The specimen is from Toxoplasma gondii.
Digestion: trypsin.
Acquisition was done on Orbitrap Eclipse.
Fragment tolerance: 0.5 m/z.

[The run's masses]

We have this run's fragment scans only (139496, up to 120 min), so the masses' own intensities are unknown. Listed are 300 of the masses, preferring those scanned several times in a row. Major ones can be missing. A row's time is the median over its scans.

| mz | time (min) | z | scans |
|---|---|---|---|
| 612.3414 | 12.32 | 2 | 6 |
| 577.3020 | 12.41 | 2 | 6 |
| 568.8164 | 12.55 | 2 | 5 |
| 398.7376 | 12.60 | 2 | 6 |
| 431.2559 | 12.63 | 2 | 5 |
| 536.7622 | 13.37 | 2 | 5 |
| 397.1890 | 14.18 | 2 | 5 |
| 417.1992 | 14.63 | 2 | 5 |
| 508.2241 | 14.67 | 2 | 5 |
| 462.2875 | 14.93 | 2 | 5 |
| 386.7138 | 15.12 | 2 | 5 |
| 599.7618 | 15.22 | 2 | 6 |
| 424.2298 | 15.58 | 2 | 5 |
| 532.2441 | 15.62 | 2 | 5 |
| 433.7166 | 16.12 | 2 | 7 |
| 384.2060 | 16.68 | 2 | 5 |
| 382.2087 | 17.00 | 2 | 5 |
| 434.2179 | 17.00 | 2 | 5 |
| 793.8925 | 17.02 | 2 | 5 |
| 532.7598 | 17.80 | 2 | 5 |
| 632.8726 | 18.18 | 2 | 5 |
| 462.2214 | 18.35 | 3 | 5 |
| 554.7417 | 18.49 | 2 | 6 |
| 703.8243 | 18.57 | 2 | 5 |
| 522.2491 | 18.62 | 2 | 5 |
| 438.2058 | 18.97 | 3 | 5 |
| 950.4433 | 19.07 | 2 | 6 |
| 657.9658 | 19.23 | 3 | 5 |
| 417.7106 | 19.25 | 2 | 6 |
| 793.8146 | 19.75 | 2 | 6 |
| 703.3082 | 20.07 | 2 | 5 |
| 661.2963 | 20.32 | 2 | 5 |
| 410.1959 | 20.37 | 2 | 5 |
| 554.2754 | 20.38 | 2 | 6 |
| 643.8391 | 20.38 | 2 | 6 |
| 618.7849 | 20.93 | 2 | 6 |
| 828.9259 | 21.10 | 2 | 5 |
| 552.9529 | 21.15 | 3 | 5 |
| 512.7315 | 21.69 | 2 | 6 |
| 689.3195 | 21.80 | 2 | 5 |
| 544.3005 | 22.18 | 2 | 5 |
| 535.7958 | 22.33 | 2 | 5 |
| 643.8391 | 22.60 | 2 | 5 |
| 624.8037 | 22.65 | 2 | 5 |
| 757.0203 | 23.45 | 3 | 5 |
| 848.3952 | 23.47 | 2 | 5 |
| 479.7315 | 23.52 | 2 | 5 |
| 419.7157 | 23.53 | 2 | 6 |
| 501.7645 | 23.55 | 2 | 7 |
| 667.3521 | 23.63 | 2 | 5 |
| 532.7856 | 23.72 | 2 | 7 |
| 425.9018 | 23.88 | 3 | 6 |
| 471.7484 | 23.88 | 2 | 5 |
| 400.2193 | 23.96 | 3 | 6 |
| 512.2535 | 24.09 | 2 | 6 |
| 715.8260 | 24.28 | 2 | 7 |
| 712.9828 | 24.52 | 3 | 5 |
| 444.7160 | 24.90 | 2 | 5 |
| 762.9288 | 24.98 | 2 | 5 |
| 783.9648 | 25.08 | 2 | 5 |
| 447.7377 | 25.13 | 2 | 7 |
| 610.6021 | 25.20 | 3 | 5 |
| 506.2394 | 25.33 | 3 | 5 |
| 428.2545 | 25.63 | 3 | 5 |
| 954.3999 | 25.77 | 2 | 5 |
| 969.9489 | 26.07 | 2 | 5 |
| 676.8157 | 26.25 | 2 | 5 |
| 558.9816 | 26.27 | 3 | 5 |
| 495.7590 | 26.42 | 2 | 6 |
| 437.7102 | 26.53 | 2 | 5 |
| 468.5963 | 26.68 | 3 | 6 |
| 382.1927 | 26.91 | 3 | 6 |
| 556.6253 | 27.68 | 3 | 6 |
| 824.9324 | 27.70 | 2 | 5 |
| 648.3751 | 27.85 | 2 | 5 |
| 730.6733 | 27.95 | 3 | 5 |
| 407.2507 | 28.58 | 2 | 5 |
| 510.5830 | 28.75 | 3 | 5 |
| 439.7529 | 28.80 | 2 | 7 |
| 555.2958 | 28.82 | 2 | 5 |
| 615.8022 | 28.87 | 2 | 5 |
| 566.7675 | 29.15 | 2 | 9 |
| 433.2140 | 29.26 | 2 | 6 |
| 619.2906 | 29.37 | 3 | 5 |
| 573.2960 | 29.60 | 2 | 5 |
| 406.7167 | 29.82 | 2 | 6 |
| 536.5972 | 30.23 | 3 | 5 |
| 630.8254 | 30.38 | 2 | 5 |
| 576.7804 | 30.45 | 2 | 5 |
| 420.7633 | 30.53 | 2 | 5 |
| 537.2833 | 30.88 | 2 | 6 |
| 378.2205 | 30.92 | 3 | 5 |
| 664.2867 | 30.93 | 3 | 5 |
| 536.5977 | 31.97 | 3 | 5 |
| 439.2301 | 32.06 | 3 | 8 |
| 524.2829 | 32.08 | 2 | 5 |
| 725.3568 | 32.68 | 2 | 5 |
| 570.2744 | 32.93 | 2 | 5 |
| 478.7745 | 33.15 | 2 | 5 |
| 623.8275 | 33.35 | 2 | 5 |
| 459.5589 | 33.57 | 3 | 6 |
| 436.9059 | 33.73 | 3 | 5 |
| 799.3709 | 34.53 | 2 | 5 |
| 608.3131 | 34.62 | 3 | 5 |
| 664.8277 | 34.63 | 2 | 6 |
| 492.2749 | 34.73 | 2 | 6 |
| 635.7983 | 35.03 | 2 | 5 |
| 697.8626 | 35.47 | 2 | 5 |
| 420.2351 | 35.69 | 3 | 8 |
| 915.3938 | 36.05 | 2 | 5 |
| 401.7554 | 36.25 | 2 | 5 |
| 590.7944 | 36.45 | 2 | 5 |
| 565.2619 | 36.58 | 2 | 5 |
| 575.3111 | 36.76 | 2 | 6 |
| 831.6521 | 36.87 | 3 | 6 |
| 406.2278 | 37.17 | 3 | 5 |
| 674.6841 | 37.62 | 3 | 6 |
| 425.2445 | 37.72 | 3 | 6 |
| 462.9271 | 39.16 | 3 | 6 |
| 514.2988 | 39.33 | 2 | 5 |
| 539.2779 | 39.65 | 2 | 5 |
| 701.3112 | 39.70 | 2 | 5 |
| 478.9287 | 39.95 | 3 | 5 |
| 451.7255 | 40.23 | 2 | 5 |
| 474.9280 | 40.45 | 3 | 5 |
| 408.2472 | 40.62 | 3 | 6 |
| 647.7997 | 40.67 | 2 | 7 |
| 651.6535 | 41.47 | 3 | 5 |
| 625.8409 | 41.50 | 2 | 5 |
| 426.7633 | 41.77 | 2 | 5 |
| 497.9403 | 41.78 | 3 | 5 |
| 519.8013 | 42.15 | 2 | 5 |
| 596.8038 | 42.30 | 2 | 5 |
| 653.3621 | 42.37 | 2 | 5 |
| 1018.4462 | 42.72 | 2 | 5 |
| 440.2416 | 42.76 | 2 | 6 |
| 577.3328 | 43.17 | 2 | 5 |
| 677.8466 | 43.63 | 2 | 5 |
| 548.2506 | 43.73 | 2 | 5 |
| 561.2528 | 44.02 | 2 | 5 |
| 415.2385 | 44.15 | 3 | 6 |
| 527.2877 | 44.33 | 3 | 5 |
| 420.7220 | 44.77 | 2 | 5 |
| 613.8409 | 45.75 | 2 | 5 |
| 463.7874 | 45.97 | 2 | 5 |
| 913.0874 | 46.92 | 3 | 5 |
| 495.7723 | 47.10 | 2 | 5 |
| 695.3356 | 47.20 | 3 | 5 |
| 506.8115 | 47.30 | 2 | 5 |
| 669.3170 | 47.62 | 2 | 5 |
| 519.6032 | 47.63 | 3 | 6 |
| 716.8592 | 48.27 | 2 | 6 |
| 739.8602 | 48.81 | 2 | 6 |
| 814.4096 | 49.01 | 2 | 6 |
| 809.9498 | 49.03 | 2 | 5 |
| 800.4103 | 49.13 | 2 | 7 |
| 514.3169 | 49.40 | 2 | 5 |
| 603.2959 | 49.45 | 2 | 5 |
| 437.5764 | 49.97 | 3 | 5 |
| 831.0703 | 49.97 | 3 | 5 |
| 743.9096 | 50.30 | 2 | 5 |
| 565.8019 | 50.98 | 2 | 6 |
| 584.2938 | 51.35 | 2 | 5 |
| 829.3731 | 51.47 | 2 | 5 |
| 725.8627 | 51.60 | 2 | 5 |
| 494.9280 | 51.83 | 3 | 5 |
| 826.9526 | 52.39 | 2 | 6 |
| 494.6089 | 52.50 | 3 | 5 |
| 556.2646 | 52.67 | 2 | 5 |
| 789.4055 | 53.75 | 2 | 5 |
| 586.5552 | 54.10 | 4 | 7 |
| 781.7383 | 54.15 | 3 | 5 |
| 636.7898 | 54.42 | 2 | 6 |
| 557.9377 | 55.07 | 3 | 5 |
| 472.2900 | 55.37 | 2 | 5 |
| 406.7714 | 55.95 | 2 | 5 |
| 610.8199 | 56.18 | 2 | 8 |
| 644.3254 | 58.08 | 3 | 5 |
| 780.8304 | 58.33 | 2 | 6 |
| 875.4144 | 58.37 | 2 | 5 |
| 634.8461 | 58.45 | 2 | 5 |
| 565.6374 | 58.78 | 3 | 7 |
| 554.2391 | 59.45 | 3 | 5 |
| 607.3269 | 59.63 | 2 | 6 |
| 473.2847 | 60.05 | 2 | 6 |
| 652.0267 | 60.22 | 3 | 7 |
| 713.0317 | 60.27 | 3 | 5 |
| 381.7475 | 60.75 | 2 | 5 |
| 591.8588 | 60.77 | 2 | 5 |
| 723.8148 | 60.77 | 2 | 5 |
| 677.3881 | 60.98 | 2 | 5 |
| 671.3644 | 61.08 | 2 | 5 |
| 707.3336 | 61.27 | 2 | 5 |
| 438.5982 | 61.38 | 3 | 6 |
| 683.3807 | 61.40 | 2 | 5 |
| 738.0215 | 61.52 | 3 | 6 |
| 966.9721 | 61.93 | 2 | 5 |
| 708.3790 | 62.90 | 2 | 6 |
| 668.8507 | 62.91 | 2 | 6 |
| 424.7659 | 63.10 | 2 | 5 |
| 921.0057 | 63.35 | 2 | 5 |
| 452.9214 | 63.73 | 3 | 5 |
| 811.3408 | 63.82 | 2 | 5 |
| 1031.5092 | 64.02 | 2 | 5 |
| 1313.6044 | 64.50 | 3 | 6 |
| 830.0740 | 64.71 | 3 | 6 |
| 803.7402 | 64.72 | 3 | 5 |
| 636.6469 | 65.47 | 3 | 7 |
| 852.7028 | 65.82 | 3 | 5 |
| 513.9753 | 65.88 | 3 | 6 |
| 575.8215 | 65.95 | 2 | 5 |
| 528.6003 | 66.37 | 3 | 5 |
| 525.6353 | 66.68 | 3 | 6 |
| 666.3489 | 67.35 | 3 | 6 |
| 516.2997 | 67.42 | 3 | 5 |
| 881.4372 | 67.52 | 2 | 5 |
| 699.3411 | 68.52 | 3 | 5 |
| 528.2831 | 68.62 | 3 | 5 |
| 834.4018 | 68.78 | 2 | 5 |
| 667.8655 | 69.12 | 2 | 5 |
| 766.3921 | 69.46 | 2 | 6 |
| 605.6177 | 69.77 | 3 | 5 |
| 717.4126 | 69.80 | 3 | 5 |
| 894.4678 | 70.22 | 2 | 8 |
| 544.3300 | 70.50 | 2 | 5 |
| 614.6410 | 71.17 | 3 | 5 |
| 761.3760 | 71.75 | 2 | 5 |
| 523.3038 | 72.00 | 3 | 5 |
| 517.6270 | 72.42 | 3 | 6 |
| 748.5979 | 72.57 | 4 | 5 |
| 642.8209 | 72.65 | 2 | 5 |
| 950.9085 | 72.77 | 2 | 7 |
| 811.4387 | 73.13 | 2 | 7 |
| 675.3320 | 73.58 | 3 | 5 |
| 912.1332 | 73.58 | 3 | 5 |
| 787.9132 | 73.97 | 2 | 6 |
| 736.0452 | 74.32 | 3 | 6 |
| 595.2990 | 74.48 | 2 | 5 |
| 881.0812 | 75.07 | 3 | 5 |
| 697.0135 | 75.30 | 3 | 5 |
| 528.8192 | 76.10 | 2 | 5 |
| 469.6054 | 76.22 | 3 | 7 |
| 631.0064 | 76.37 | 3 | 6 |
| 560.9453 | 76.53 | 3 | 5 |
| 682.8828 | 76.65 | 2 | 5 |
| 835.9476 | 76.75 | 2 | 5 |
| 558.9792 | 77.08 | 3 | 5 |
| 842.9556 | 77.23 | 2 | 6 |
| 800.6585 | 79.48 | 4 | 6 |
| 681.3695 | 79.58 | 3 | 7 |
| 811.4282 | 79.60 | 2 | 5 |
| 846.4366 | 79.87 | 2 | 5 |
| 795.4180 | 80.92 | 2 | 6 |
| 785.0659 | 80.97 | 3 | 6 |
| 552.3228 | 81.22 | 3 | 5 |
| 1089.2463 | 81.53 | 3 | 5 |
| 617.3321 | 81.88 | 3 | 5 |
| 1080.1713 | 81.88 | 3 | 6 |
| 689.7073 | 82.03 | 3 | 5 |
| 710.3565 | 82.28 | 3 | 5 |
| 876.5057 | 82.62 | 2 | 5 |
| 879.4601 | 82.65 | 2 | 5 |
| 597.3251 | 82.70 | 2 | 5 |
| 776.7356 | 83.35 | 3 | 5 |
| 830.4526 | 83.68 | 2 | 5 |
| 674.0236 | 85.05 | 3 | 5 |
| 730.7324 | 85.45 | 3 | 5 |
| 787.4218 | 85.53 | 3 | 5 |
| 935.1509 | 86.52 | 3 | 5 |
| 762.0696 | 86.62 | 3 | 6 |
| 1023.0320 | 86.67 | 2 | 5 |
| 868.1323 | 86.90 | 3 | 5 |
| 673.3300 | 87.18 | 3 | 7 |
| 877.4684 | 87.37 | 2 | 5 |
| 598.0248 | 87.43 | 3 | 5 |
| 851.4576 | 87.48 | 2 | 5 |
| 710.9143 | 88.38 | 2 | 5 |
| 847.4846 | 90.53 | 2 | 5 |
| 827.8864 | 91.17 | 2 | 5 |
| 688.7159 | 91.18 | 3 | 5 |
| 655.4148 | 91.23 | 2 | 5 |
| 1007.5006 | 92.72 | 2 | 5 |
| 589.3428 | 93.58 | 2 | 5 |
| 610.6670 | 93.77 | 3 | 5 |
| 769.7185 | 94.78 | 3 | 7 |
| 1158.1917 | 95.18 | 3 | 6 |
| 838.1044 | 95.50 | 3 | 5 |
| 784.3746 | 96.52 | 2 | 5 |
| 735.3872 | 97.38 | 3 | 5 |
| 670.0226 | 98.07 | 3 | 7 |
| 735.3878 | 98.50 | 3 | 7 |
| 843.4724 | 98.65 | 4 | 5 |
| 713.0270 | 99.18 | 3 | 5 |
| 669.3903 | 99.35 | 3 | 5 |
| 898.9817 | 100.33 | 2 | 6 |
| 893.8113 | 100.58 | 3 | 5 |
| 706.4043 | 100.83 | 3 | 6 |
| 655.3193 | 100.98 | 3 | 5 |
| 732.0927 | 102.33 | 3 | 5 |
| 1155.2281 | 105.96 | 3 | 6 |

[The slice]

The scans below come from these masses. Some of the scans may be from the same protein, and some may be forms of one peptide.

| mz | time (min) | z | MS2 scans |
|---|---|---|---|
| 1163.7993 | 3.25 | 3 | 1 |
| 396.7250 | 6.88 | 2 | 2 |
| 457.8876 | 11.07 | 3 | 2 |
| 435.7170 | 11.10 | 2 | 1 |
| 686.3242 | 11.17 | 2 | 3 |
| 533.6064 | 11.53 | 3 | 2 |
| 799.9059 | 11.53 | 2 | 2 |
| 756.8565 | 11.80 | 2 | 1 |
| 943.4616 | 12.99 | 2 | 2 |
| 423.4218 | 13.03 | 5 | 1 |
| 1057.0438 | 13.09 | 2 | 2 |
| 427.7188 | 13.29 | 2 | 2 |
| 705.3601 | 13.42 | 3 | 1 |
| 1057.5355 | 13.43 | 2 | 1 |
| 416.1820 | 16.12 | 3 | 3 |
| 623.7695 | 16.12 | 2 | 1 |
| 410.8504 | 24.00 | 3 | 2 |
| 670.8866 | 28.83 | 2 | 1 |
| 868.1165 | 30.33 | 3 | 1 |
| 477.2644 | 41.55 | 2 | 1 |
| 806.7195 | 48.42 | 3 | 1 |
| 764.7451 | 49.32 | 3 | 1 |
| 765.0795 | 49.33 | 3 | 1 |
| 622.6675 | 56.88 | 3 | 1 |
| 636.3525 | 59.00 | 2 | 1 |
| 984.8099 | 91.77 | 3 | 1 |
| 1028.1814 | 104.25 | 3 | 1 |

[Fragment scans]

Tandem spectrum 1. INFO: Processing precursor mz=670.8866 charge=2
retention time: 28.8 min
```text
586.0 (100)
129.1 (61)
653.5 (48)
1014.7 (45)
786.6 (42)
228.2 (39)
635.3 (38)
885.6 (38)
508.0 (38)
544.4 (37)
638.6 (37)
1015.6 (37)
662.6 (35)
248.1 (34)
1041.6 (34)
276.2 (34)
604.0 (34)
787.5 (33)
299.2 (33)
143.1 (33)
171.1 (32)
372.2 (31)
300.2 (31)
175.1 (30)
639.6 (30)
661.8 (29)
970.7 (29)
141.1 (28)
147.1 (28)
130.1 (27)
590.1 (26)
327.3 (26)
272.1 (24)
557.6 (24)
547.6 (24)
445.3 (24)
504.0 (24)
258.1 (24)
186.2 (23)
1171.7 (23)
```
Sequence: AVGVEVNKVVGNR (very strong)
Protein: Ribosomal protein RPL21 (RPL21, A0A125YMU0)
Peak annotations: a2 at 143.1; b2 at 171.1; y1 at 175.1; b3 at 228.2; b4 at 327.3; y4 at 445.3; y9²⁺ at 508.0; y5 at 544.4; y10²⁺ at 557.6; y11²⁺ at 586.0; precursor-H2O²⁺ at 661.8; y7 at 786.6; y8 at 885.6; y9 at 1014.7; y9+i at 1015.6

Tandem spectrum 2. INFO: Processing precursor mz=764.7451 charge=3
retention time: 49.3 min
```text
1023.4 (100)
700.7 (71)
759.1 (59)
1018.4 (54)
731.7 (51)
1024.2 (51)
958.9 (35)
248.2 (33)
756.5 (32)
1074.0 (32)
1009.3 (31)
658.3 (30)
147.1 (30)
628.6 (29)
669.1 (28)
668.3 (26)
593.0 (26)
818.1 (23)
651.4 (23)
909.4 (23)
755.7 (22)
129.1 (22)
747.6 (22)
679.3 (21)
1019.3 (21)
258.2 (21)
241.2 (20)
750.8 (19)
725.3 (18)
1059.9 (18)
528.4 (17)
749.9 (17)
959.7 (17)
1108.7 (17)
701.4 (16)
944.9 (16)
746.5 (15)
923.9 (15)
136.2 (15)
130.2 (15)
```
Sequence: TRPPTPLETDEQRLPLAETK (strong)
Protein: Uncharacterized protein (TGME49_252480, A0A125YH82)
Peak annotations: y1-H2O at 129.1; y1 at 147.1; b2-NH3 at 241.2; y2 at 248.2; b2 at 258.2; y9²⁺ at 528.4; y10²⁺ at 593.0; y6 at 658.3; y18³⁺ at 679.3; y12²⁺ at 700.7; y13-H2O²⁺ at 756.5; precursor-H2O³⁺ at 759.1; b14²⁺ at 818.1; b17²⁺ at 958.9; y18²⁺ at 1018.4; b18²⁺ at 1023.4; b19²⁺ at 1074.0; b10 at 1108.7

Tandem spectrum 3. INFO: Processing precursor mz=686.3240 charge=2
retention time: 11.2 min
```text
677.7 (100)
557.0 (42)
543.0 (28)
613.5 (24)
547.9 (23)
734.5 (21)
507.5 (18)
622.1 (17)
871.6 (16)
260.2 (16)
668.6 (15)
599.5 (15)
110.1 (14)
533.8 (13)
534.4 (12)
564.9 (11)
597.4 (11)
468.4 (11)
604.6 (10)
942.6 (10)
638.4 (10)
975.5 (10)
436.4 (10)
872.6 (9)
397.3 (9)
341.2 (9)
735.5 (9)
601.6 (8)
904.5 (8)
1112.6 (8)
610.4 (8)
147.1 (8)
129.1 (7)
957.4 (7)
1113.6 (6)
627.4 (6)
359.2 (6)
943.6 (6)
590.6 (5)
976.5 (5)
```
Sequence: ENDAAHHEAHLK (very strong)
Protein: Ribosomal protein RPL21 (RPL21, A0A125YMU0)
Peak annotations: H immonium at 110.1; y1-H2O at 129.1; y1 at 147.1; y2 at 260.2; b3-H2O at 341.2; b3 at 359.2; y3 at 397.3; y7²⁺ at 436.4; y4 at 468.4; y9²⁺ at 507.5; b10²⁺ at 557.0; y10²⁺ at 564.9; y5 at 597.4; a6 at 610.4; y11²⁺ at 622.1; b6 at 638.4; precursor-H2O²⁺ at 677.7; y6 at 734.5; y6+i at 735.5; y7 at 871.6; y7+i at 872.6; b8 at 904.5; y8 at 942.6; y8+i at 943.6; b9-H2O at 957.4; b9 at 975.5; b9+i at 976.5; b10 at 1112.6; b10+i at 1113.6

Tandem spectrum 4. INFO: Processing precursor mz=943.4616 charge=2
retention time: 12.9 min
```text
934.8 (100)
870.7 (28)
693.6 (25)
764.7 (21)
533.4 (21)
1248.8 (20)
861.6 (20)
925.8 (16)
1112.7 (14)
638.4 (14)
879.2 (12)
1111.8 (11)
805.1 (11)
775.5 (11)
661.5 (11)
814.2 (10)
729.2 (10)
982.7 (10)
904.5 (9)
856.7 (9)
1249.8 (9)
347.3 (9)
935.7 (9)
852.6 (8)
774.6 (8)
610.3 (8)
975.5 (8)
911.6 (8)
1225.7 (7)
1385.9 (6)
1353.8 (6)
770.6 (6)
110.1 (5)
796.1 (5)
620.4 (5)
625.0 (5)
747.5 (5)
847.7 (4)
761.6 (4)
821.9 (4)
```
Relative to scan 3, the neutral mass is about 514.28 Da heavier. Recurring here: that scan's b6, b8, b9 and b10. Moved by the same mass, divided by the ion's charge: that scan's b10²⁺ to 814.2 (b15²⁺ here), y1 to 661.5 (y6 here), y2 to 774.6 (y7 here), y3 to 911.6 (y8 here), y4 to 982.7 (y9 here).
Sequence: ENDAAHHEAHLKGESIK (very strong)
Protein: Ribosomal protein RPL21 (RPL21, A0A125YMU0)
Peak annotations: H immonium at 110.1; y3 at 347.3; y5 at 533.4; a6 at 610.3; b6-H2O at 620.4; y11²⁺ at 625.0; b6 at 638.4; y6 at 661.5; y12²⁺ at 693.6; y13²⁺ at 729.2; a7 at 747.5; y14²⁺ at 764.7; b14²⁺ at 770.6; y7 at 774.6; b7 at 775.5; b15²⁺ at 814.2; y15²⁺ at 821.9; b16-H2O²⁺ at 861.6; y16²⁺ at 879.2; b8 at 904.5; y8 at 911.6; precursor-H2O²⁺ at 934.8; b9 at 975.5; y9 at 982.7; y10 at 1111.8; b10 at 1112.7; b11 at 1225.7; y11 at 1248.8; y11+i at 1249.8; b12 at 1353.8; y12 at 1385.9

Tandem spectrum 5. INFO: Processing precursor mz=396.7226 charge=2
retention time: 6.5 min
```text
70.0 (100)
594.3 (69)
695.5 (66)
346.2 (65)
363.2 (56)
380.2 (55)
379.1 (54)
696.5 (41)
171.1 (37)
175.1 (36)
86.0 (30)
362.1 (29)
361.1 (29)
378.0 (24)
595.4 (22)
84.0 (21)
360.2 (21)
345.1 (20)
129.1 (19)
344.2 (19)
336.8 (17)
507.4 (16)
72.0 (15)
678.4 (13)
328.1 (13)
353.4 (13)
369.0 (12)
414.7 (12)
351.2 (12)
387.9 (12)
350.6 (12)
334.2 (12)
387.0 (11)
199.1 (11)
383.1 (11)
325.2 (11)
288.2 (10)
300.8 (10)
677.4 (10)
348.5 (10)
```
Sequence: PTSFGKR (strong)
Protein: Ribosomal protein RPL21 (RPL21, A0A125YMU0)
Peak annotations: a2 at 171.1; y1 at 175.1; b2 at 199.1; y6²⁺ at 348.5; y3 at 360.2; precursor-H2O²⁺ at 387.9; y4 at 507.4; y5 at 594.3; y5+i at 595.4; y6-H2O at 677.4; y6-NH3 at 678.4; y6 at 695.5

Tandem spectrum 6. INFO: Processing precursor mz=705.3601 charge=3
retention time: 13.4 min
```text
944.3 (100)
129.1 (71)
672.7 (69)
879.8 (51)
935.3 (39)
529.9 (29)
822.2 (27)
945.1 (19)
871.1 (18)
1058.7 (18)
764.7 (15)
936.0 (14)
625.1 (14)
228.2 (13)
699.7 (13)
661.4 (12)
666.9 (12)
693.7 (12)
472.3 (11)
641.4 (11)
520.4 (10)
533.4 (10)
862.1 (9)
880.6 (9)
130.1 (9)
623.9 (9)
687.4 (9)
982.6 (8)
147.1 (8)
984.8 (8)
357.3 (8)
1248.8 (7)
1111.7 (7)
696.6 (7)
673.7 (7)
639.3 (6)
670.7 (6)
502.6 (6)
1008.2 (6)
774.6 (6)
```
Compared with scan 4, the neutral mass is about 228.15 Da heavier. Shared peaks include scan 4's y7, y9, y10, y11, y11²⁺, y12²⁺, y14²⁺ and y15²⁺.
Sequence: VKEN[Deamidated]DAAHHEAHLKGESIK (strong)
Protein: Ribosomal protein RPL21 (RPL21, A0A125YMU0)
Peak annotations: y1-H2O at 129.1; y1 at 147.1; b2 at 228.2; b3 at 357.3; b4 at 472.3; b9²⁺ at 502.6; y5 at 533.4; y11²⁺ at 625.1; b6-NH3 at 641.4; y6 at 661.4; b12²⁺ at 670.7; y18³⁺ at 672.7; y12²⁺ at 693.7; precursor-H2O³⁺ at 699.7; y14²⁺ at 764.7; y7 at 774.6; y15²⁺ at 822.2; y16²⁺ at 879.8; y17-H2O²⁺ at 935.3; y17²⁺ at 944.3; y9 at 982.6; b18²⁺ at 984.8; y18²⁺ at 1008.2; y10 at 1111.7; y11 at 1248.8

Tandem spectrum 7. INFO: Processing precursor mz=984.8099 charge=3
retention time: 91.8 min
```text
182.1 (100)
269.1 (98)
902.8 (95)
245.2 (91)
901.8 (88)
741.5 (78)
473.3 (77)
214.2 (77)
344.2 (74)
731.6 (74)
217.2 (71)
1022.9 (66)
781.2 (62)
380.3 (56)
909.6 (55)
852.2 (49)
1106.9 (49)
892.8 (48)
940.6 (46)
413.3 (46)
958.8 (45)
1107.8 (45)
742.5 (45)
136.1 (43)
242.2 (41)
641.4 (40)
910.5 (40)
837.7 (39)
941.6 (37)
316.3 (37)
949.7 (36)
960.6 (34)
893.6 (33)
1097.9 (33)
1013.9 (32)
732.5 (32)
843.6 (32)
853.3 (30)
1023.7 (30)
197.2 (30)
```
Sequence: QIPGPKPGC[Carbamidomethyl]FVSGTM[Oxidation]EVLEPAPFVESY (strong)
Protein: Ribosomal protein RPL21 (RPL21, A0A125YMU0)
Peak annotations: Y immonium at 136.1; y1 at 182.1; a2 at 214.2; b2 at 242.2; y2 at 269.1; y6 at 741.5; y6+i at 742.5; b16²⁺ at 852.2; b17²⁺ at 901.8; y8 at 909.6; y8+i at 910.5; b19²⁺ at 1022.9; b21²⁺ at 1106.9

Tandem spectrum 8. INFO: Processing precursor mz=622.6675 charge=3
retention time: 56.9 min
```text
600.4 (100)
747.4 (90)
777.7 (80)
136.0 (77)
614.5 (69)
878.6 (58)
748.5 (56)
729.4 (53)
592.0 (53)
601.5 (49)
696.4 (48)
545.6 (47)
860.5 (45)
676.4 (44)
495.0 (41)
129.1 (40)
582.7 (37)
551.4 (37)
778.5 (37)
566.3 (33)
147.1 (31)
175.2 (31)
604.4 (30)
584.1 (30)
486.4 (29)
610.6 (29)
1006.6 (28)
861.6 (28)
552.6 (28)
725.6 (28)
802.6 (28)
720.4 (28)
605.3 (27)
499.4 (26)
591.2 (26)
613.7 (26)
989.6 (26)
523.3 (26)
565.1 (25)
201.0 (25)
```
Sequence: HPQSPEALQTYQVVLR (very strong)
Protein: Uncharacterized protein (TGME49_252480, A0A125YH82)
Peak annotations: Y immonium at 136.0; y1 at 175.2; y4 at 486.4; b9²⁺ at 495.0; b10²⁺ at 545.6; y5 at 614.5; b6 at 676.4; b7-H2O at 729.4; b7 at 747.4; b7+i at 748.5; y6 at 777.7; y6+i at 778.5; b8 at 860.5; y7 at 878.6; y8-NH3 at 989.6; y8 at 1006.6

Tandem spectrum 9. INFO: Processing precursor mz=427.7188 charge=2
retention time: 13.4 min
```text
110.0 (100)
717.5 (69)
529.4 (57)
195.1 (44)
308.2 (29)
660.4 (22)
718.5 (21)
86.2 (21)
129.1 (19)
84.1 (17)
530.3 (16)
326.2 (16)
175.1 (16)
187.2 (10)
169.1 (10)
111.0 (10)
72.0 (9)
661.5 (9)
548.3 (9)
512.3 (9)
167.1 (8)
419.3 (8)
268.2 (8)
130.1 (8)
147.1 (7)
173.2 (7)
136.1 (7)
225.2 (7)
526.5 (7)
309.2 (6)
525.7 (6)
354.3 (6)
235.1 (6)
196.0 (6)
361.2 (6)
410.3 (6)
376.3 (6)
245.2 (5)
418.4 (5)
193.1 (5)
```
Sequence: HGMPAVSR (very strong)
Protein: Ribosomal protein RPL21 (RPL21, A0A125YMU0)
Peak annotations: V immonium at 72.0; a2 at 167.1; y1 at 175.1; b2 at 195.1; y2-NH3 at 245.2; b3-H2O at 308.2; b3 at 326.2; y3 at 361.2; y5-NH3 at 512.3; y5 at 529.4; y5+i at 530.3; y6 at 660.4; y6+i at 661.5; y7 at 717.5; y7+i at 718.5

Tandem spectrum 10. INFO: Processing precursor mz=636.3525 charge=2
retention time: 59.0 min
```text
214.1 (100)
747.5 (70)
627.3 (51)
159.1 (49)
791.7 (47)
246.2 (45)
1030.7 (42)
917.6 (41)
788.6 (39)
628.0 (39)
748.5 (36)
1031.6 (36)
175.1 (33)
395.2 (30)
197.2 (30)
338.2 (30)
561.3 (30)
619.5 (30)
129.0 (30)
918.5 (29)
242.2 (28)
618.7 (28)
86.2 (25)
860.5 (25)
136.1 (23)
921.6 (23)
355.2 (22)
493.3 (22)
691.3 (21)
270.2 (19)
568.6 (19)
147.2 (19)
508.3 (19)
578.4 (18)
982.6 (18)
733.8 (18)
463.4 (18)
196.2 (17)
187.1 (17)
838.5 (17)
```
Sequence: QLLGLGETVDAR (very strong)
Protein: Uncharacterized protein (TGME49_252480, A0A125YH82)
Peak annotations: L/I immonium at 86.2; y1 at 175.1; a2 at 214.1; b2 at 242.2; y2 at 246.2; b3-NH3 at 338.2; b3 at 355.2; b5-NH3 at 508.3; y5 at 561.3; precursor-H2O²⁺ at 627.3; y7 at 747.5; y7+i at 748.5; y8 at 860.5; y9 at 917.6; y9+i at 918.5; y10 at 1030.7

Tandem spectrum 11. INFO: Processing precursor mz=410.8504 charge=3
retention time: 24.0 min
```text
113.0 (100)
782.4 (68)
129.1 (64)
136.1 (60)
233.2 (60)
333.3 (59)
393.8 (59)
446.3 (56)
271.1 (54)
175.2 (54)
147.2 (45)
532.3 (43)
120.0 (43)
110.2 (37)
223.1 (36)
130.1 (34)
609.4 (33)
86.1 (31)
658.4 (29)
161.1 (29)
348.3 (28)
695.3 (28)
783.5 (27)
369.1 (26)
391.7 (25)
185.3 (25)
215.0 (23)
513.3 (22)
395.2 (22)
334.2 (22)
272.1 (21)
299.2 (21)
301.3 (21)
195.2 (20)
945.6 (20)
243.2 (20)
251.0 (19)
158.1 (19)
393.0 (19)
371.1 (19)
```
Sequence: GMPYSYYHGR (very strong)
Protein: Ribosomal protein RPL21 (RPL21, A0A125YMU0)
Peak annotations: H immonium at 110.2; Y immonium at 136.1; y1-NH3 at 158.1; a2 at 161.1; y1 at 175.2; y3²⁺ at 185.3; y5²⁺ at 348.3; y3 at 369.1; y6²⁺ at 391.7; y4 at 532.3; y5 at 695.3; y6 at 782.4; y6+i at 783.5; y7 at 945.6

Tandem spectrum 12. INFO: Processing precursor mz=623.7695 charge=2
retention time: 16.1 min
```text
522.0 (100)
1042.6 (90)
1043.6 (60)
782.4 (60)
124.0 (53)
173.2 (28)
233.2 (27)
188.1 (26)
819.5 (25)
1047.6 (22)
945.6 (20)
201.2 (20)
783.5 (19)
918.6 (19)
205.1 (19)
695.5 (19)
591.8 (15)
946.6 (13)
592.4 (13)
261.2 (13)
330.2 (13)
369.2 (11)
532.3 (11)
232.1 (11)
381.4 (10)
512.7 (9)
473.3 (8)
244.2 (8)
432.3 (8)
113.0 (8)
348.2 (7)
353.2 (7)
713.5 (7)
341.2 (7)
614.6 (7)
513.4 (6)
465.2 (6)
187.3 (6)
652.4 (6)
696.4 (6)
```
Relative to scan 11, the neutral mass is about 16.00 Da heavier. The peaks in common include that scan's y3, y4, y5, y5²⁺, y6 and y7.
Sequence: GM[Oxidation]PYSYYHGR (very strong)
Protein: Ribosomal protein RPL21 (RPL21, A0A125YMU0)
Peak annotations: b2-H2O at 187.3; b2 at 205.1; y2 at 232.1; y5²⁺ at 348.2; y3 at 369.2; b4 at 465.2; y7²⁺ at 473.3; y8²⁺ at 522.0; y4 at 532.3; y5 at 695.5; y5+i at 696.4; y6 at 782.4; y6+i at 783.5; y7 at 945.6; y7+i at 946.6; y8 at 1042.6; y8+i at 1043.6

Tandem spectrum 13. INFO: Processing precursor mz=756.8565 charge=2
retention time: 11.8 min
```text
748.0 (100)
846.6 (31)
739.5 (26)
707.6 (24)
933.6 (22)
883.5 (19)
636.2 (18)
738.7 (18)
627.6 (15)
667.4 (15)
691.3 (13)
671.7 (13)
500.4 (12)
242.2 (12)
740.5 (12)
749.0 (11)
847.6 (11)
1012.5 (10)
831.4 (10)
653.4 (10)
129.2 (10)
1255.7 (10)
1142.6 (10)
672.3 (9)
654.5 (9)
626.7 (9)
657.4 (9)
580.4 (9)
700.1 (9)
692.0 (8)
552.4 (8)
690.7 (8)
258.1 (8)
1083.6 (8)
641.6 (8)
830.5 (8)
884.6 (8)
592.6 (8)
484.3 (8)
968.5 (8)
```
Sequence: VAGTGGHSPTENTER (strong)
Protein: MORN repeat-containing protein (TGME49_313290, A0A125YL40)
Peak annotations: a7 at 552.4; b7 at 580.4; b8 at 667.4; y14²⁺ at 707.6; precursor-H2O²⁺ at 748.0; y7 at 846.6; y8 at 933.6

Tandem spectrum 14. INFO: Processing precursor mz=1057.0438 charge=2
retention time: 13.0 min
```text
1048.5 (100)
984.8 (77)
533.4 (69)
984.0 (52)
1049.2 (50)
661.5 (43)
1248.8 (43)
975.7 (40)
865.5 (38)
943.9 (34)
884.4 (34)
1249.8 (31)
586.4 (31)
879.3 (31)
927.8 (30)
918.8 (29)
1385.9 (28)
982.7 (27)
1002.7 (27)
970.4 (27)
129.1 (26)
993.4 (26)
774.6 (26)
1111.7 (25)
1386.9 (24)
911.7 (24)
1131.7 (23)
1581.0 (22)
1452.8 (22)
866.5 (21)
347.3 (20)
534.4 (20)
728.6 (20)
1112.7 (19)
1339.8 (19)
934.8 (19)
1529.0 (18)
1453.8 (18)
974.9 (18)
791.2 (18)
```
Against scan 6, this peptide measures about 0.99 Da lighter. Recurring here: that scan's y5, y6, y7, y9, y10, y11, y16²⁺ and y17²⁺.
Sequence: VKENDAAHHEAHLKGESIK (very strong)
Protein: Ribosomal protein RPL21 (RPL21, A0A125YMU0)
Peak annotations: y1-H2O at 129.1; y3 at 347.3; y5 at 533.4; y5+i at 534.4; b5 at 586.4; y6 at 661.5; b7 at 728.6; y7 at 774.6; b14²⁺ at 791.2; b8 at 865.5; b8+i at 866.5; y16²⁺ at 879.3; b16²⁺ at 884.4; y8 at 911.7; b17²⁺ at 927.8; y17²⁺ at 943.9; y9 at 982.7; b9 at 1002.7; precursor-H2O²⁺ at 1048.5; y10 at 1111.7; y10+i at 1112.7; b10 at 1131.7; y11 at 1248.8; y11+i at 1249.8; b12 at 1339.8; y12 at 1385.9; y12+i at 1386.9; b13 at 1452.8; b13+i at 1453.8; b14 at 1581.0

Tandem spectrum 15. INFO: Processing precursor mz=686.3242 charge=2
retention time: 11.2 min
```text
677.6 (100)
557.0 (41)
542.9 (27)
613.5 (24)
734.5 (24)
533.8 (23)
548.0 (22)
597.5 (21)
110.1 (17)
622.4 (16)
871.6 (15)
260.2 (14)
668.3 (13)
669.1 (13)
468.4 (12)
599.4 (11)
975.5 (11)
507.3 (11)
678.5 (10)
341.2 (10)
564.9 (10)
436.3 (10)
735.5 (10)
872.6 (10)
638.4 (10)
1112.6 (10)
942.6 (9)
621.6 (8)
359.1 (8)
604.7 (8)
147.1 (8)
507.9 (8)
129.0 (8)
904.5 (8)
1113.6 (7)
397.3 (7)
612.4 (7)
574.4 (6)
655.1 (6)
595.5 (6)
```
Same precursor as scan 3 and at about the same time. The peaks in common include scan 3's y4, y5, y6, y7, y7²⁺, y8, y9²⁺ and y10²⁺.
Sequence: ENDAAHHEAHLK (very strong)
Protein: Ribosomal protein RPL21 (RPL21, A0A125YMU0)
Peak annotations: H immonium at 110.1; y1 at 147.1; y2 at 260.2; b3-H2O at 341.2; b3 at 359.1; y3 at 397.3; y7²⁺ at 436.3; y4 at 468.4; y9²⁺ at 507.3; b10²⁺ at 557.0; y10²⁺ at 564.9; y5 at 597.5; b6 at 638.4; precursor-H2O²⁺ at 677.6; y6 at 734.5; y6+i at 735.5; y7 at 871.6; y7+i at 872.6; b8 at 904.5; y8 at 942.6; b9 at 975.5; b10 at 1112.6; b10+i at 1113.6

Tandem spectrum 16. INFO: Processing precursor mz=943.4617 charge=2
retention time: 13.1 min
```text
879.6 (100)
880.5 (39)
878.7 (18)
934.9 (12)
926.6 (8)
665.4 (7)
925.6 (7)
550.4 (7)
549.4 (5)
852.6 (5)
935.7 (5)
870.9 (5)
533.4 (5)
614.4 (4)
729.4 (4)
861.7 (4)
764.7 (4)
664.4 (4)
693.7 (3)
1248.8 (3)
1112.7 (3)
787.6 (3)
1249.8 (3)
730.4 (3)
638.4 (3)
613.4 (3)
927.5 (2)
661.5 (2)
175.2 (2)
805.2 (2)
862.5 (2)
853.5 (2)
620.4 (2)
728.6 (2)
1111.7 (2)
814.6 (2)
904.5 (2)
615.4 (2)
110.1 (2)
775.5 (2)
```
Same precursor as scan 4 and at about the same time. Recurring here: scan 4's b8, b10, y5, y6, y10, y11, y12²⁺ and y14²⁺.
Sequence: ENDAAHHEAHLKGESIK (very strong)
Protein: Ribosomal protein RPL21 (RPL21, A0A125YMU0)
Peak annotations: H immonium at 110.1; y5 at 533.4; b11²⁺ at 613.4; b6-H2O at 620.4; b6 at 638.4; y6 at 661.5; y12²⁺ at 693.7; y14²⁺ at 764.7; b7 at 775.5; y16²⁺ at 878.7; b8 at 904.5; precursor-H2O²⁺ at 934.9; y10 at 1111.7; b10 at 1112.7; y11 at 1248.8; y11+i at 1249.8

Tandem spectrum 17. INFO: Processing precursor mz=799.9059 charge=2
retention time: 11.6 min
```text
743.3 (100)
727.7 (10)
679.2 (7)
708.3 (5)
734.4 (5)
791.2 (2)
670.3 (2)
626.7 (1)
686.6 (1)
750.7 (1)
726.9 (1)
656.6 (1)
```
Sequence: VKENDAAHHEAHLK (strong)
Protein: Ribosomal protein RPL21 (RPL21, A0A125YMU0)
Peak annotations: y6 at 734.4

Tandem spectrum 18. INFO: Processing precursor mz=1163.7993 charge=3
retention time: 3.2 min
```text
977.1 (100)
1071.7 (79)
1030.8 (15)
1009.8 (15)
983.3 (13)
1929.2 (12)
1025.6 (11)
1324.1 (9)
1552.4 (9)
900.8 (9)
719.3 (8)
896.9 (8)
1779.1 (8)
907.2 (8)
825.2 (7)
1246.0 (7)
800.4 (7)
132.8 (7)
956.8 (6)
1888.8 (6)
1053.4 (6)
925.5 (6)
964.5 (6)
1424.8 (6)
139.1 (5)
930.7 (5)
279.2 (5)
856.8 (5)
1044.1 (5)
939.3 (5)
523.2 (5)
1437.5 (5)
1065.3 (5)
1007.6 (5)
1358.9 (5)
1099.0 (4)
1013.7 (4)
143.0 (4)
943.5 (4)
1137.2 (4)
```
Sequence: no reliable match

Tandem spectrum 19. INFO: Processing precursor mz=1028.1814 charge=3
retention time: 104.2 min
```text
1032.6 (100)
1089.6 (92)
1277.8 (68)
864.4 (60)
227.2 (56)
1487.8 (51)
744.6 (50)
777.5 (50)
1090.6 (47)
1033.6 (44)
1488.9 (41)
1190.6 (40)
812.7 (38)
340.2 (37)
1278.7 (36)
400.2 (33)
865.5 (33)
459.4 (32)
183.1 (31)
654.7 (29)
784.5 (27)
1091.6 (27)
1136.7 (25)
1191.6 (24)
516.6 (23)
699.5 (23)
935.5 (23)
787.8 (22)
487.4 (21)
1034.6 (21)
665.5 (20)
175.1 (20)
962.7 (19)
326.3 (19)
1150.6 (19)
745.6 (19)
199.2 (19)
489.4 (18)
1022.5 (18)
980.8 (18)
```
Sequence: LLLFPDLPAGSPSLSSPLSTGPASGC[Carbamidomethyl]C[Carbamidomethyl]PQR (very strong)
Protein: Uncharacterized protein (TGME49_252480, A0A125YH82)
Peak annotations: y1 at 175.1; a2 at 199.2; b2 at 227.2; b3 at 340.2; y3 at 400.2; a4 at 459.4; b4 at 487.4; b6 at 699.5; y14²⁺ at 744.6; y6 at 777.5; a7 at 784.5; y15²⁺ at 787.8; b7 at 812.7; y7 at 864.4; y7+i at 865.5; y8 at 935.5; b9-H2O at 962.7; b9 at 980.8; precursor-H2O³⁺ at 1022.5; y9 at 1032.6; y9+i at 1033.6; y10 at 1089.6; y10+i at 1090.6; y11 at 1190.6; y11+i at 1191.6; y12 at 1277.8; y12+i at 1278.7; y14 at 1487.8; y14+i at 1488.9

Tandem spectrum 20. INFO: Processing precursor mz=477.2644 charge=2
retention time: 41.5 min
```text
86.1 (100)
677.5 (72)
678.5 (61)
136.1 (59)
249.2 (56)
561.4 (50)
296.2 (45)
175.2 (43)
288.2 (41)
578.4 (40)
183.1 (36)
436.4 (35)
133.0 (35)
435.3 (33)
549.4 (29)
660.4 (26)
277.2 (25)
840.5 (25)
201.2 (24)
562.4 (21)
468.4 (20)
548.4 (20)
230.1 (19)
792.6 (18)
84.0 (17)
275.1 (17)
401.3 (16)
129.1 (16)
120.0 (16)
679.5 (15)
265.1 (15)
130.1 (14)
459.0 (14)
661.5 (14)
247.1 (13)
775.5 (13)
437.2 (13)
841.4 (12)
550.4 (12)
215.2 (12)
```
Sequence: IYVANFAR (very strong)
Protein: MORN repeat-containing protein (TGME49_313290, A0A125YL40)
Peak annotations: F immonium at 120.0; Y immonium at 136.1; y1 at 175.2; a2 at 249.2; b2 at 277.2; precursor-H2O²⁺ at 468.4; b5 at 561.4; b5+i at 562.4; y5 at 578.4; y6-NH3 at 660.4; y6-NH3+i at 661.5; y6 at 677.5; y7 at 840.5; y7+i at 841.4

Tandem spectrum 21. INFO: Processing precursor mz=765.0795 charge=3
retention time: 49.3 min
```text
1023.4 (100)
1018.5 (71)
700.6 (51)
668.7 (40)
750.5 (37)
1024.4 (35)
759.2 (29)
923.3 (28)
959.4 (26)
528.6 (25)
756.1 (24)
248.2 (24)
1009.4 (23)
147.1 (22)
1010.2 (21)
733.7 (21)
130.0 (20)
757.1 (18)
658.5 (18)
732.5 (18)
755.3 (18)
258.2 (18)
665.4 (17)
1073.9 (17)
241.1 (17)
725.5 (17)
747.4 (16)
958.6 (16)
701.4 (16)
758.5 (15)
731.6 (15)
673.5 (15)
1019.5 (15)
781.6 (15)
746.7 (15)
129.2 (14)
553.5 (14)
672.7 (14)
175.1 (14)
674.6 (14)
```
Sequence: TRPPTPLETDEQRLPLAETK selected as M+1 (strong)
Protein: Uncharacterized protein (TGME49_252480, A0A125YH82)
Peak annotations: y1-H2O at 129.2; y1-NH3 or b2²⁺ at 130.0; y1 at 147.1; b2-NH3 at 241.1; y2 at 248.2; b2 at 258.2; y9²⁺ at 528.6; b5 at 553.5; y6 at 658.5; y12²⁺ at 700.6; b16²⁺ at 923.3; b17²⁺ at 958.6; y18²⁺ at 1018.5; b18²⁺ at 1023.4; b19²⁺ at 1073.9

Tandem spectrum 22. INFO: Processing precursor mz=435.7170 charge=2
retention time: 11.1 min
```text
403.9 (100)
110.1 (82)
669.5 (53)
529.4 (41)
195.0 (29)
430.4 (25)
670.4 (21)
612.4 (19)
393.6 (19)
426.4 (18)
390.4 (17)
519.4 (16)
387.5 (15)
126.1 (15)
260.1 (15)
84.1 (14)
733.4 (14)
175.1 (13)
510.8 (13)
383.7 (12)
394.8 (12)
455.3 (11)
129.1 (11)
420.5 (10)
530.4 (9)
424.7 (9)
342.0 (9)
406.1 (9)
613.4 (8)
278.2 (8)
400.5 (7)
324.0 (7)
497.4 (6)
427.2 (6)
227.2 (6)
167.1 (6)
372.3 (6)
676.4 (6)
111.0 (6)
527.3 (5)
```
Relative to scan 9, the neutral mass is about 16.00 Da heavier. Shared peaks include scan 9's b2, y1 and y5. Moved by the same mass: scan 9's b3 to 342.0, y6 to 676.4, y7 to 733.4.
Sequence: HGM[Oxidation]PAVSR (very strong)
Protein: Ribosomal protein RPL21 (RPL21, A0A125YMU0)
Peak annotations: a2 at 167.1; y1 at 175.1; b2 at 195.0; b3-H2O at 324.0; b3 at 342.0; y5 at 529.4; y5+i at 530.4; y6 at 676.4; y7 at 733.4

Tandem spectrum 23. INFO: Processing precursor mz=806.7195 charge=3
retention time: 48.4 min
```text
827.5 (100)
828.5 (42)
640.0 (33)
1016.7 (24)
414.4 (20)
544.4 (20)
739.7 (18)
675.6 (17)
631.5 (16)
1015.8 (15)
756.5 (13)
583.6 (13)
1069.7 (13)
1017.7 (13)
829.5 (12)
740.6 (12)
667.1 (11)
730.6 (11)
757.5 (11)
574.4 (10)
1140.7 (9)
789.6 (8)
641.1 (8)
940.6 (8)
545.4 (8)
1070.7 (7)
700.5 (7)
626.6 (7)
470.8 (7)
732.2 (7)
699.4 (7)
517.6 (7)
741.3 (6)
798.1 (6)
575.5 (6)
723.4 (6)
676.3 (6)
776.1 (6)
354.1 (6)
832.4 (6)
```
Sequence: QGHSM[Oxidation]AAGPPTNLAEIPGEPAGSGR (strong)
Protein: MORN repeat-containing protein (TGME49_313290, A0A125YL40)
Peak annotations: y9²⁺ at 414.4; y6 at 544.4; y6+i at 545.4; b12-H2O²⁺ at 574.4; b12²⁺ at 583.6; b13²⁺ at 640.0; b14²⁺ or y14-H2O²⁺ at 675.6; b7 at 699.4; y8 at 730.6; b8 at 756.5; y9 at 827.5; y9+i at 828.5; y10 at 940.6; y11 at 1069.7; y11+i at 1070.7; y12 at 1140.7

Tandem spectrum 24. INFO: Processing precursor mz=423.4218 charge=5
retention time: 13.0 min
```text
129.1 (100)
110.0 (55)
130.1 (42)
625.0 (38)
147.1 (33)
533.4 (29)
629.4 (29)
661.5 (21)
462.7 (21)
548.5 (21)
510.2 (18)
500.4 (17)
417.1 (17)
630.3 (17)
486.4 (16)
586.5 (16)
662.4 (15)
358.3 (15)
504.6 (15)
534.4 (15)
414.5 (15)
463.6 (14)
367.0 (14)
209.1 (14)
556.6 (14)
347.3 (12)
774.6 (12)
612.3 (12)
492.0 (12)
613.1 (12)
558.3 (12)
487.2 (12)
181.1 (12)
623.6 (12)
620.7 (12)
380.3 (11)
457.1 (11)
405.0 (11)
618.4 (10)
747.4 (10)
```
The same neutral mass as scan 14, in a different charge state and at about the same time. Recurring here: scan 14's b5, y3, y5, y6 and y7.
Sequence: VKENDAAHHEAHLKGESIK (very strong)
Protein: Ribosomal protein RPL21 (RPL21, A0A125YMU0)
Peak annotations: H immonium at 110.0; y1-H2O at 129.1; y1 at 147.1; y3 at 347.3; y11³⁺ at 417.1; y9²⁺ at 492.0; y14³⁺ at 510.2; y5 at 533.4; y10²⁺ at 556.6; b5 at 586.5; y11²⁺ at 625.0; a6 or y17³⁺ at 629.4; y6 at 661.5; y7 at 774.6

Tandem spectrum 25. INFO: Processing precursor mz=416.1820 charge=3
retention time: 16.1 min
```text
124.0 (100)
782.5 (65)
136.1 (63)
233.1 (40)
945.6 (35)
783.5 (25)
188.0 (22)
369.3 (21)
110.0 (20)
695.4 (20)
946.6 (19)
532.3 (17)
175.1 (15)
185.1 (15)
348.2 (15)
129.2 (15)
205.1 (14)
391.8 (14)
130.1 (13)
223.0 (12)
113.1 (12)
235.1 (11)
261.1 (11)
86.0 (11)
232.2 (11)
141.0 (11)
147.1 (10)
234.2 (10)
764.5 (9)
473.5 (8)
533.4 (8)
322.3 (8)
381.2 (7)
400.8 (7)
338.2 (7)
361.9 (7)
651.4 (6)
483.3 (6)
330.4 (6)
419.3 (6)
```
Same neutral mass as scan 12, in a different charge state and at about the same time. The peaks in common include that scan's y2, y3, y4, y5, y5²⁺, y6, y7 and y7²⁺.
Sequence: GM[Oxidation]PYSYYHGR (very strong)
Protein: Ribosomal protein RPL21 (RPL21, A0A125YMU0)
Peak annotations: H immonium at 110.0; Y immonium at 136.1; y1 at 175.1; b2 at 205.1; y2 at 232.2; y5²⁺ at 348.2; y3 at 369.3; y6²⁺ at 391.8; y7²⁺ at 473.5; y4 at 532.3; y5 at 695.4; y6 at 782.5; y6+i at 783.5; y7 at 945.6; y7+i at 946.6

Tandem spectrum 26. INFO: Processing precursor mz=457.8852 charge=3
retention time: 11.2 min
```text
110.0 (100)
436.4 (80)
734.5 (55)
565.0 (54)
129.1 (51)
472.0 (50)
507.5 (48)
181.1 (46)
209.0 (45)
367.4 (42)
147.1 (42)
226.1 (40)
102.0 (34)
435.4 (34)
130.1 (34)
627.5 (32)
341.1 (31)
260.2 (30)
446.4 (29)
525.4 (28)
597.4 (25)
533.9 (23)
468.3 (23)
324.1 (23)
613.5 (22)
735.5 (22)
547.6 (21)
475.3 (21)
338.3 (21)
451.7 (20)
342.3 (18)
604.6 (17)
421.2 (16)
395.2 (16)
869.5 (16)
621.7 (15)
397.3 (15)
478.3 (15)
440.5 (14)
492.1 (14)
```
Same neutral mass as scan 15, in a different charge state and at about the same time. Recurring here: that scan's y2, y3, y4, y5, y6, y7²⁺, y9²⁺ and y10²⁺.
Sequence: ENDAAHHEAHLK (very strong)
Protein: Ribosomal protein RPL21 (RPL21, A0A125YMU0)
Peak annotations: a1 at 102.0; H immonium at 110.0; y1-H2O at 129.1; y1 at 147.1; b2-H2O at 226.1; y2 at 260.2; b3-H2O at 341.1; y3 at 397.3; y7²⁺ at 436.4; y4 at 468.3; y8²⁺ at 472.0; y9²⁺ at 507.5; y10²⁺ at 565.0; y5 at 597.4; y11²⁺ at 621.7; y6 at 734.5; y6+i at 735.5

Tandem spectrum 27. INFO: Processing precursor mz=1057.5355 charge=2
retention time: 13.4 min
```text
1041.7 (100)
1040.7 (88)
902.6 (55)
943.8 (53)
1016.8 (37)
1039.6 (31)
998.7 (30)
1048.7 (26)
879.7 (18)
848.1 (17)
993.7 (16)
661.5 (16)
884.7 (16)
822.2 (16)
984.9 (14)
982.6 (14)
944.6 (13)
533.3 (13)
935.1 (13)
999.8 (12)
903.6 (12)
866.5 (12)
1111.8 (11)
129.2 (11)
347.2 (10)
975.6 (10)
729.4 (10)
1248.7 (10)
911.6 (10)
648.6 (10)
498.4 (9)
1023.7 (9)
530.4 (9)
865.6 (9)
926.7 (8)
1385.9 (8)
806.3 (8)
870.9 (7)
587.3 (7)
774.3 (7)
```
The same neutral mass as scan 6, in a different charge state and at about the same time. Recurring here: that scan's y5, y6, y9, y10, y11, y15²⁺ and y16²⁺.
Sequence: VKEN[Deamidated]DAAHHEAHLKGESIK (strong)
Protein: Ribosomal protein RPL21 (RPL21, A0A125YMU0)
Peak annotations: y1-H2O at 129.2; y3 at 347.2; y5 at 533.3; b5 at 587.3; y6 at 661.5; b7 at 729.4; y15²⁺ at 822.2; b8 at 866.5; y16²⁺ at 879.7; b16²⁺ at 884.7; y8 at 911.6; y17-H2O²⁺ at 935.1; y17²⁺ at 943.8; a9 or b18-H2O²⁺ at 975.6; y9 at 982.6; precursor-H2O²⁺ at 1048.7; y10 at 1111.8; y11 at 1248.7; y12 at 1385.9

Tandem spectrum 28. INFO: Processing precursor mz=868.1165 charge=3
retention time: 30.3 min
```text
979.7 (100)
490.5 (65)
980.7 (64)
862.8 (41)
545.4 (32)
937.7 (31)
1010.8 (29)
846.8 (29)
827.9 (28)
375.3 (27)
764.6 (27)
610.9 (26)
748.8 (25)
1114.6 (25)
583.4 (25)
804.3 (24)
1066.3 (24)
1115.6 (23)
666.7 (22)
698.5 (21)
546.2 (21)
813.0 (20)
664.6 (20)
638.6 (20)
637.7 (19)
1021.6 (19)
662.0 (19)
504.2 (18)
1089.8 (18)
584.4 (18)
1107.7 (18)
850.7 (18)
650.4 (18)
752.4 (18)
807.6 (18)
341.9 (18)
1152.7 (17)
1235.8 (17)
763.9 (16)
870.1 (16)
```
Sequence: KPAQSAPSGLSQQSQQPAEHAVSLR (strong)
Protein: MORN repeat-containing protein (TGME49_313290, A0A125YL40)
Peak annotations: y6²⁺ at 341.9; y3 at 375.3; y9²⁺ at 490.5; y5 at 545.4; b6 at 583.4; y12²⁺ at 662.0; b15²⁺ at 748.8; b10 at 937.7; y9 at 979.7; y9+i at 980.7; y19²⁺ at 1010.8; y21²⁺ at 1089.8; y10 at 1107.7; b22²⁺ at 1114.6; b12 at 1152.7; y11 at 1235.8

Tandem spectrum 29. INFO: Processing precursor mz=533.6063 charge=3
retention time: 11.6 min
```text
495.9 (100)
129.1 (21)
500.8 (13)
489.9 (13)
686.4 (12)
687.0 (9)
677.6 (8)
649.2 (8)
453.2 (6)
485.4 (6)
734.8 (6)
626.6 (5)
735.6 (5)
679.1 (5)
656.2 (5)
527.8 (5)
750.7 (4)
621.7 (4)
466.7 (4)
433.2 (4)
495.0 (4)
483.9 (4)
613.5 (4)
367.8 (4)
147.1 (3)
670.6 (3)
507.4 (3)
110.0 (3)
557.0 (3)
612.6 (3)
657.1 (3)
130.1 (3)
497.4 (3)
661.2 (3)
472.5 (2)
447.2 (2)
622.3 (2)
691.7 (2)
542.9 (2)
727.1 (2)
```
Against scan 6, this peptide measures about 515.26 Da lighter. Shared peaks include that scan's y1. Shifted by that mass, divided by the ion's charge: that scan's b18²⁺ to 727.1 (b13²⁺ here), y14²⁺ to 507.4 (y9²⁺ here), y17²⁺ to 686.4 (y12²⁺ here), y18³⁺ to 500.8 (y13³⁺ here).
Sequence: VKENDAAHHEAHLK (very strong)
Protein: Ribosomal protein RPL21 (RPL21, A0A125YMU0)
Peak annotations: H immonium at 110.0; y1-H2O at 129.1; y1 at 147.1; y13³⁺ at 500.8; y9²⁺ at 507.4; y12-H2O²⁺ at 677.6; y12²⁺ at 686.4; b13²⁺ at 727.1

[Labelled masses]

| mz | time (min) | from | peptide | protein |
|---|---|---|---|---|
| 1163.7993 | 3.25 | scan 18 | unassigned | - |
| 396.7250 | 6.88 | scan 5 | PTSFGKR | RPL21 |
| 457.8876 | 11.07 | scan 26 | ENDAAHHEAHLK | RPL21 |
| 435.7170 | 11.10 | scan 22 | HGM[Oxidation]PAVSR | RPL21 |
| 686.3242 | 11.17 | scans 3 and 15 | ENDAAHHEAHLK | RPL21 |
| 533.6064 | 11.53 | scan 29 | VKENDAAHHEAHLK | RPL21 |
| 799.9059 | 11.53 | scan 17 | VKENDAAHHEAHLK | RPL21 |
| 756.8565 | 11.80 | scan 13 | VAGTGGHSPTENTER | MORN repeat-containing protein (A0A125YL40) |
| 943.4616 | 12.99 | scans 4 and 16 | ENDAAHHEAHLKGESIK | RPL21 |
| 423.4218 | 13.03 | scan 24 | VKENDAAHHEAHLKGESIK | RPL21 |
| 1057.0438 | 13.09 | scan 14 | VKENDAAHHEAHLKGESIK | RPL21 |
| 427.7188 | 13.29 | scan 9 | HGMPAVSR | RPL21 |
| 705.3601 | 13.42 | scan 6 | VKEN[Deamidated]DAAHHEAHLKGESIK | RPL21 |
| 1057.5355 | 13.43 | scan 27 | VKEN[Deamidated]DAAHHEAHLKGESIK | RPL21 |
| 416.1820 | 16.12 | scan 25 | GM[Oxidation]PYSYYHGR | RPL21 |
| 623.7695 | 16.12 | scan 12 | GM[Oxidation]PYSYYHGR | RPL21 |
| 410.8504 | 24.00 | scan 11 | GMPYSYYHGR | RPL21 |
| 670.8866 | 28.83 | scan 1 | AVGVEVNKVVGNR | RPL21 |
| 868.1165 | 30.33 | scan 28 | KPAQSAPSGLSQQSQQPAEHAVSLR | MORN repeat-containing protein (A0A125YL40) |
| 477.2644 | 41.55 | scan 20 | IYVANFAR | MORN repeat-containing protein (A0A125YL40) |
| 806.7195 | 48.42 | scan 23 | QGHSM[Oxidation]AAGPPTNLAEIPGEPAGSGR | MORN repeat-containing protein (A0A125YL40) |
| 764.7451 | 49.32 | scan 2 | TRPPTPLETDEQRLPLAETK | Uncharacterized protein (A0A125YH82) |
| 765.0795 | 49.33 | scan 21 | TRPPTPLETDEQRLPLAETK selected as M+1 | Uncharacterized protein (A0A125YH82) |
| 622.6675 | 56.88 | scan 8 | HPQSPEALQTYQVVLR | Uncharacterized protein (A0A125YH82) |
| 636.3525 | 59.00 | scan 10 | QLLGLGETVDAR | Uncharacterized protein (A0A125YH82) |
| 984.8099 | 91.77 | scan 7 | QIPGPKPGC[Carbamidomethyl]FVSGTM[Oxidation]EVLEPAPFVESY | RPL21 |
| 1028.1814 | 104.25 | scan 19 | LLLFPDLPAGSPSLSSPLSTGPASGC[Carbamidomethyl]C[Carbamidomethyl]PQR | Uncharacterized protein (A0A125YH82) |

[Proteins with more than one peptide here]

- Scans 1, 3, 4, 5, 6, 7, 9, 11, 12, 14, 15, 16, 17, 22, 24, 25, 26, 27 and 29: 9 peptides of Ribosomal protein RPL21 (RPL21, A0A125YMU0). These scans cover residues 2-8, 22-29, 51-60, 71-83, 109-127 and 131-157 of its 157 residues.
- Scans 2, 8, 10, 19 and 21: 4 peptides of Uncharacterized protein (TGME49_252480, A0A125YH82). These scans cover residues 75-90, 107-136, 161-180 and 255-266 of its 295 residues.
- Scans 13, 20, 23 and 28: 4 peptides of MORN repeat-containing protein (TGME49_313290, A0A125YL40). These scans cover residues 14-53, 102-126 and 325-332 of its 429 residues.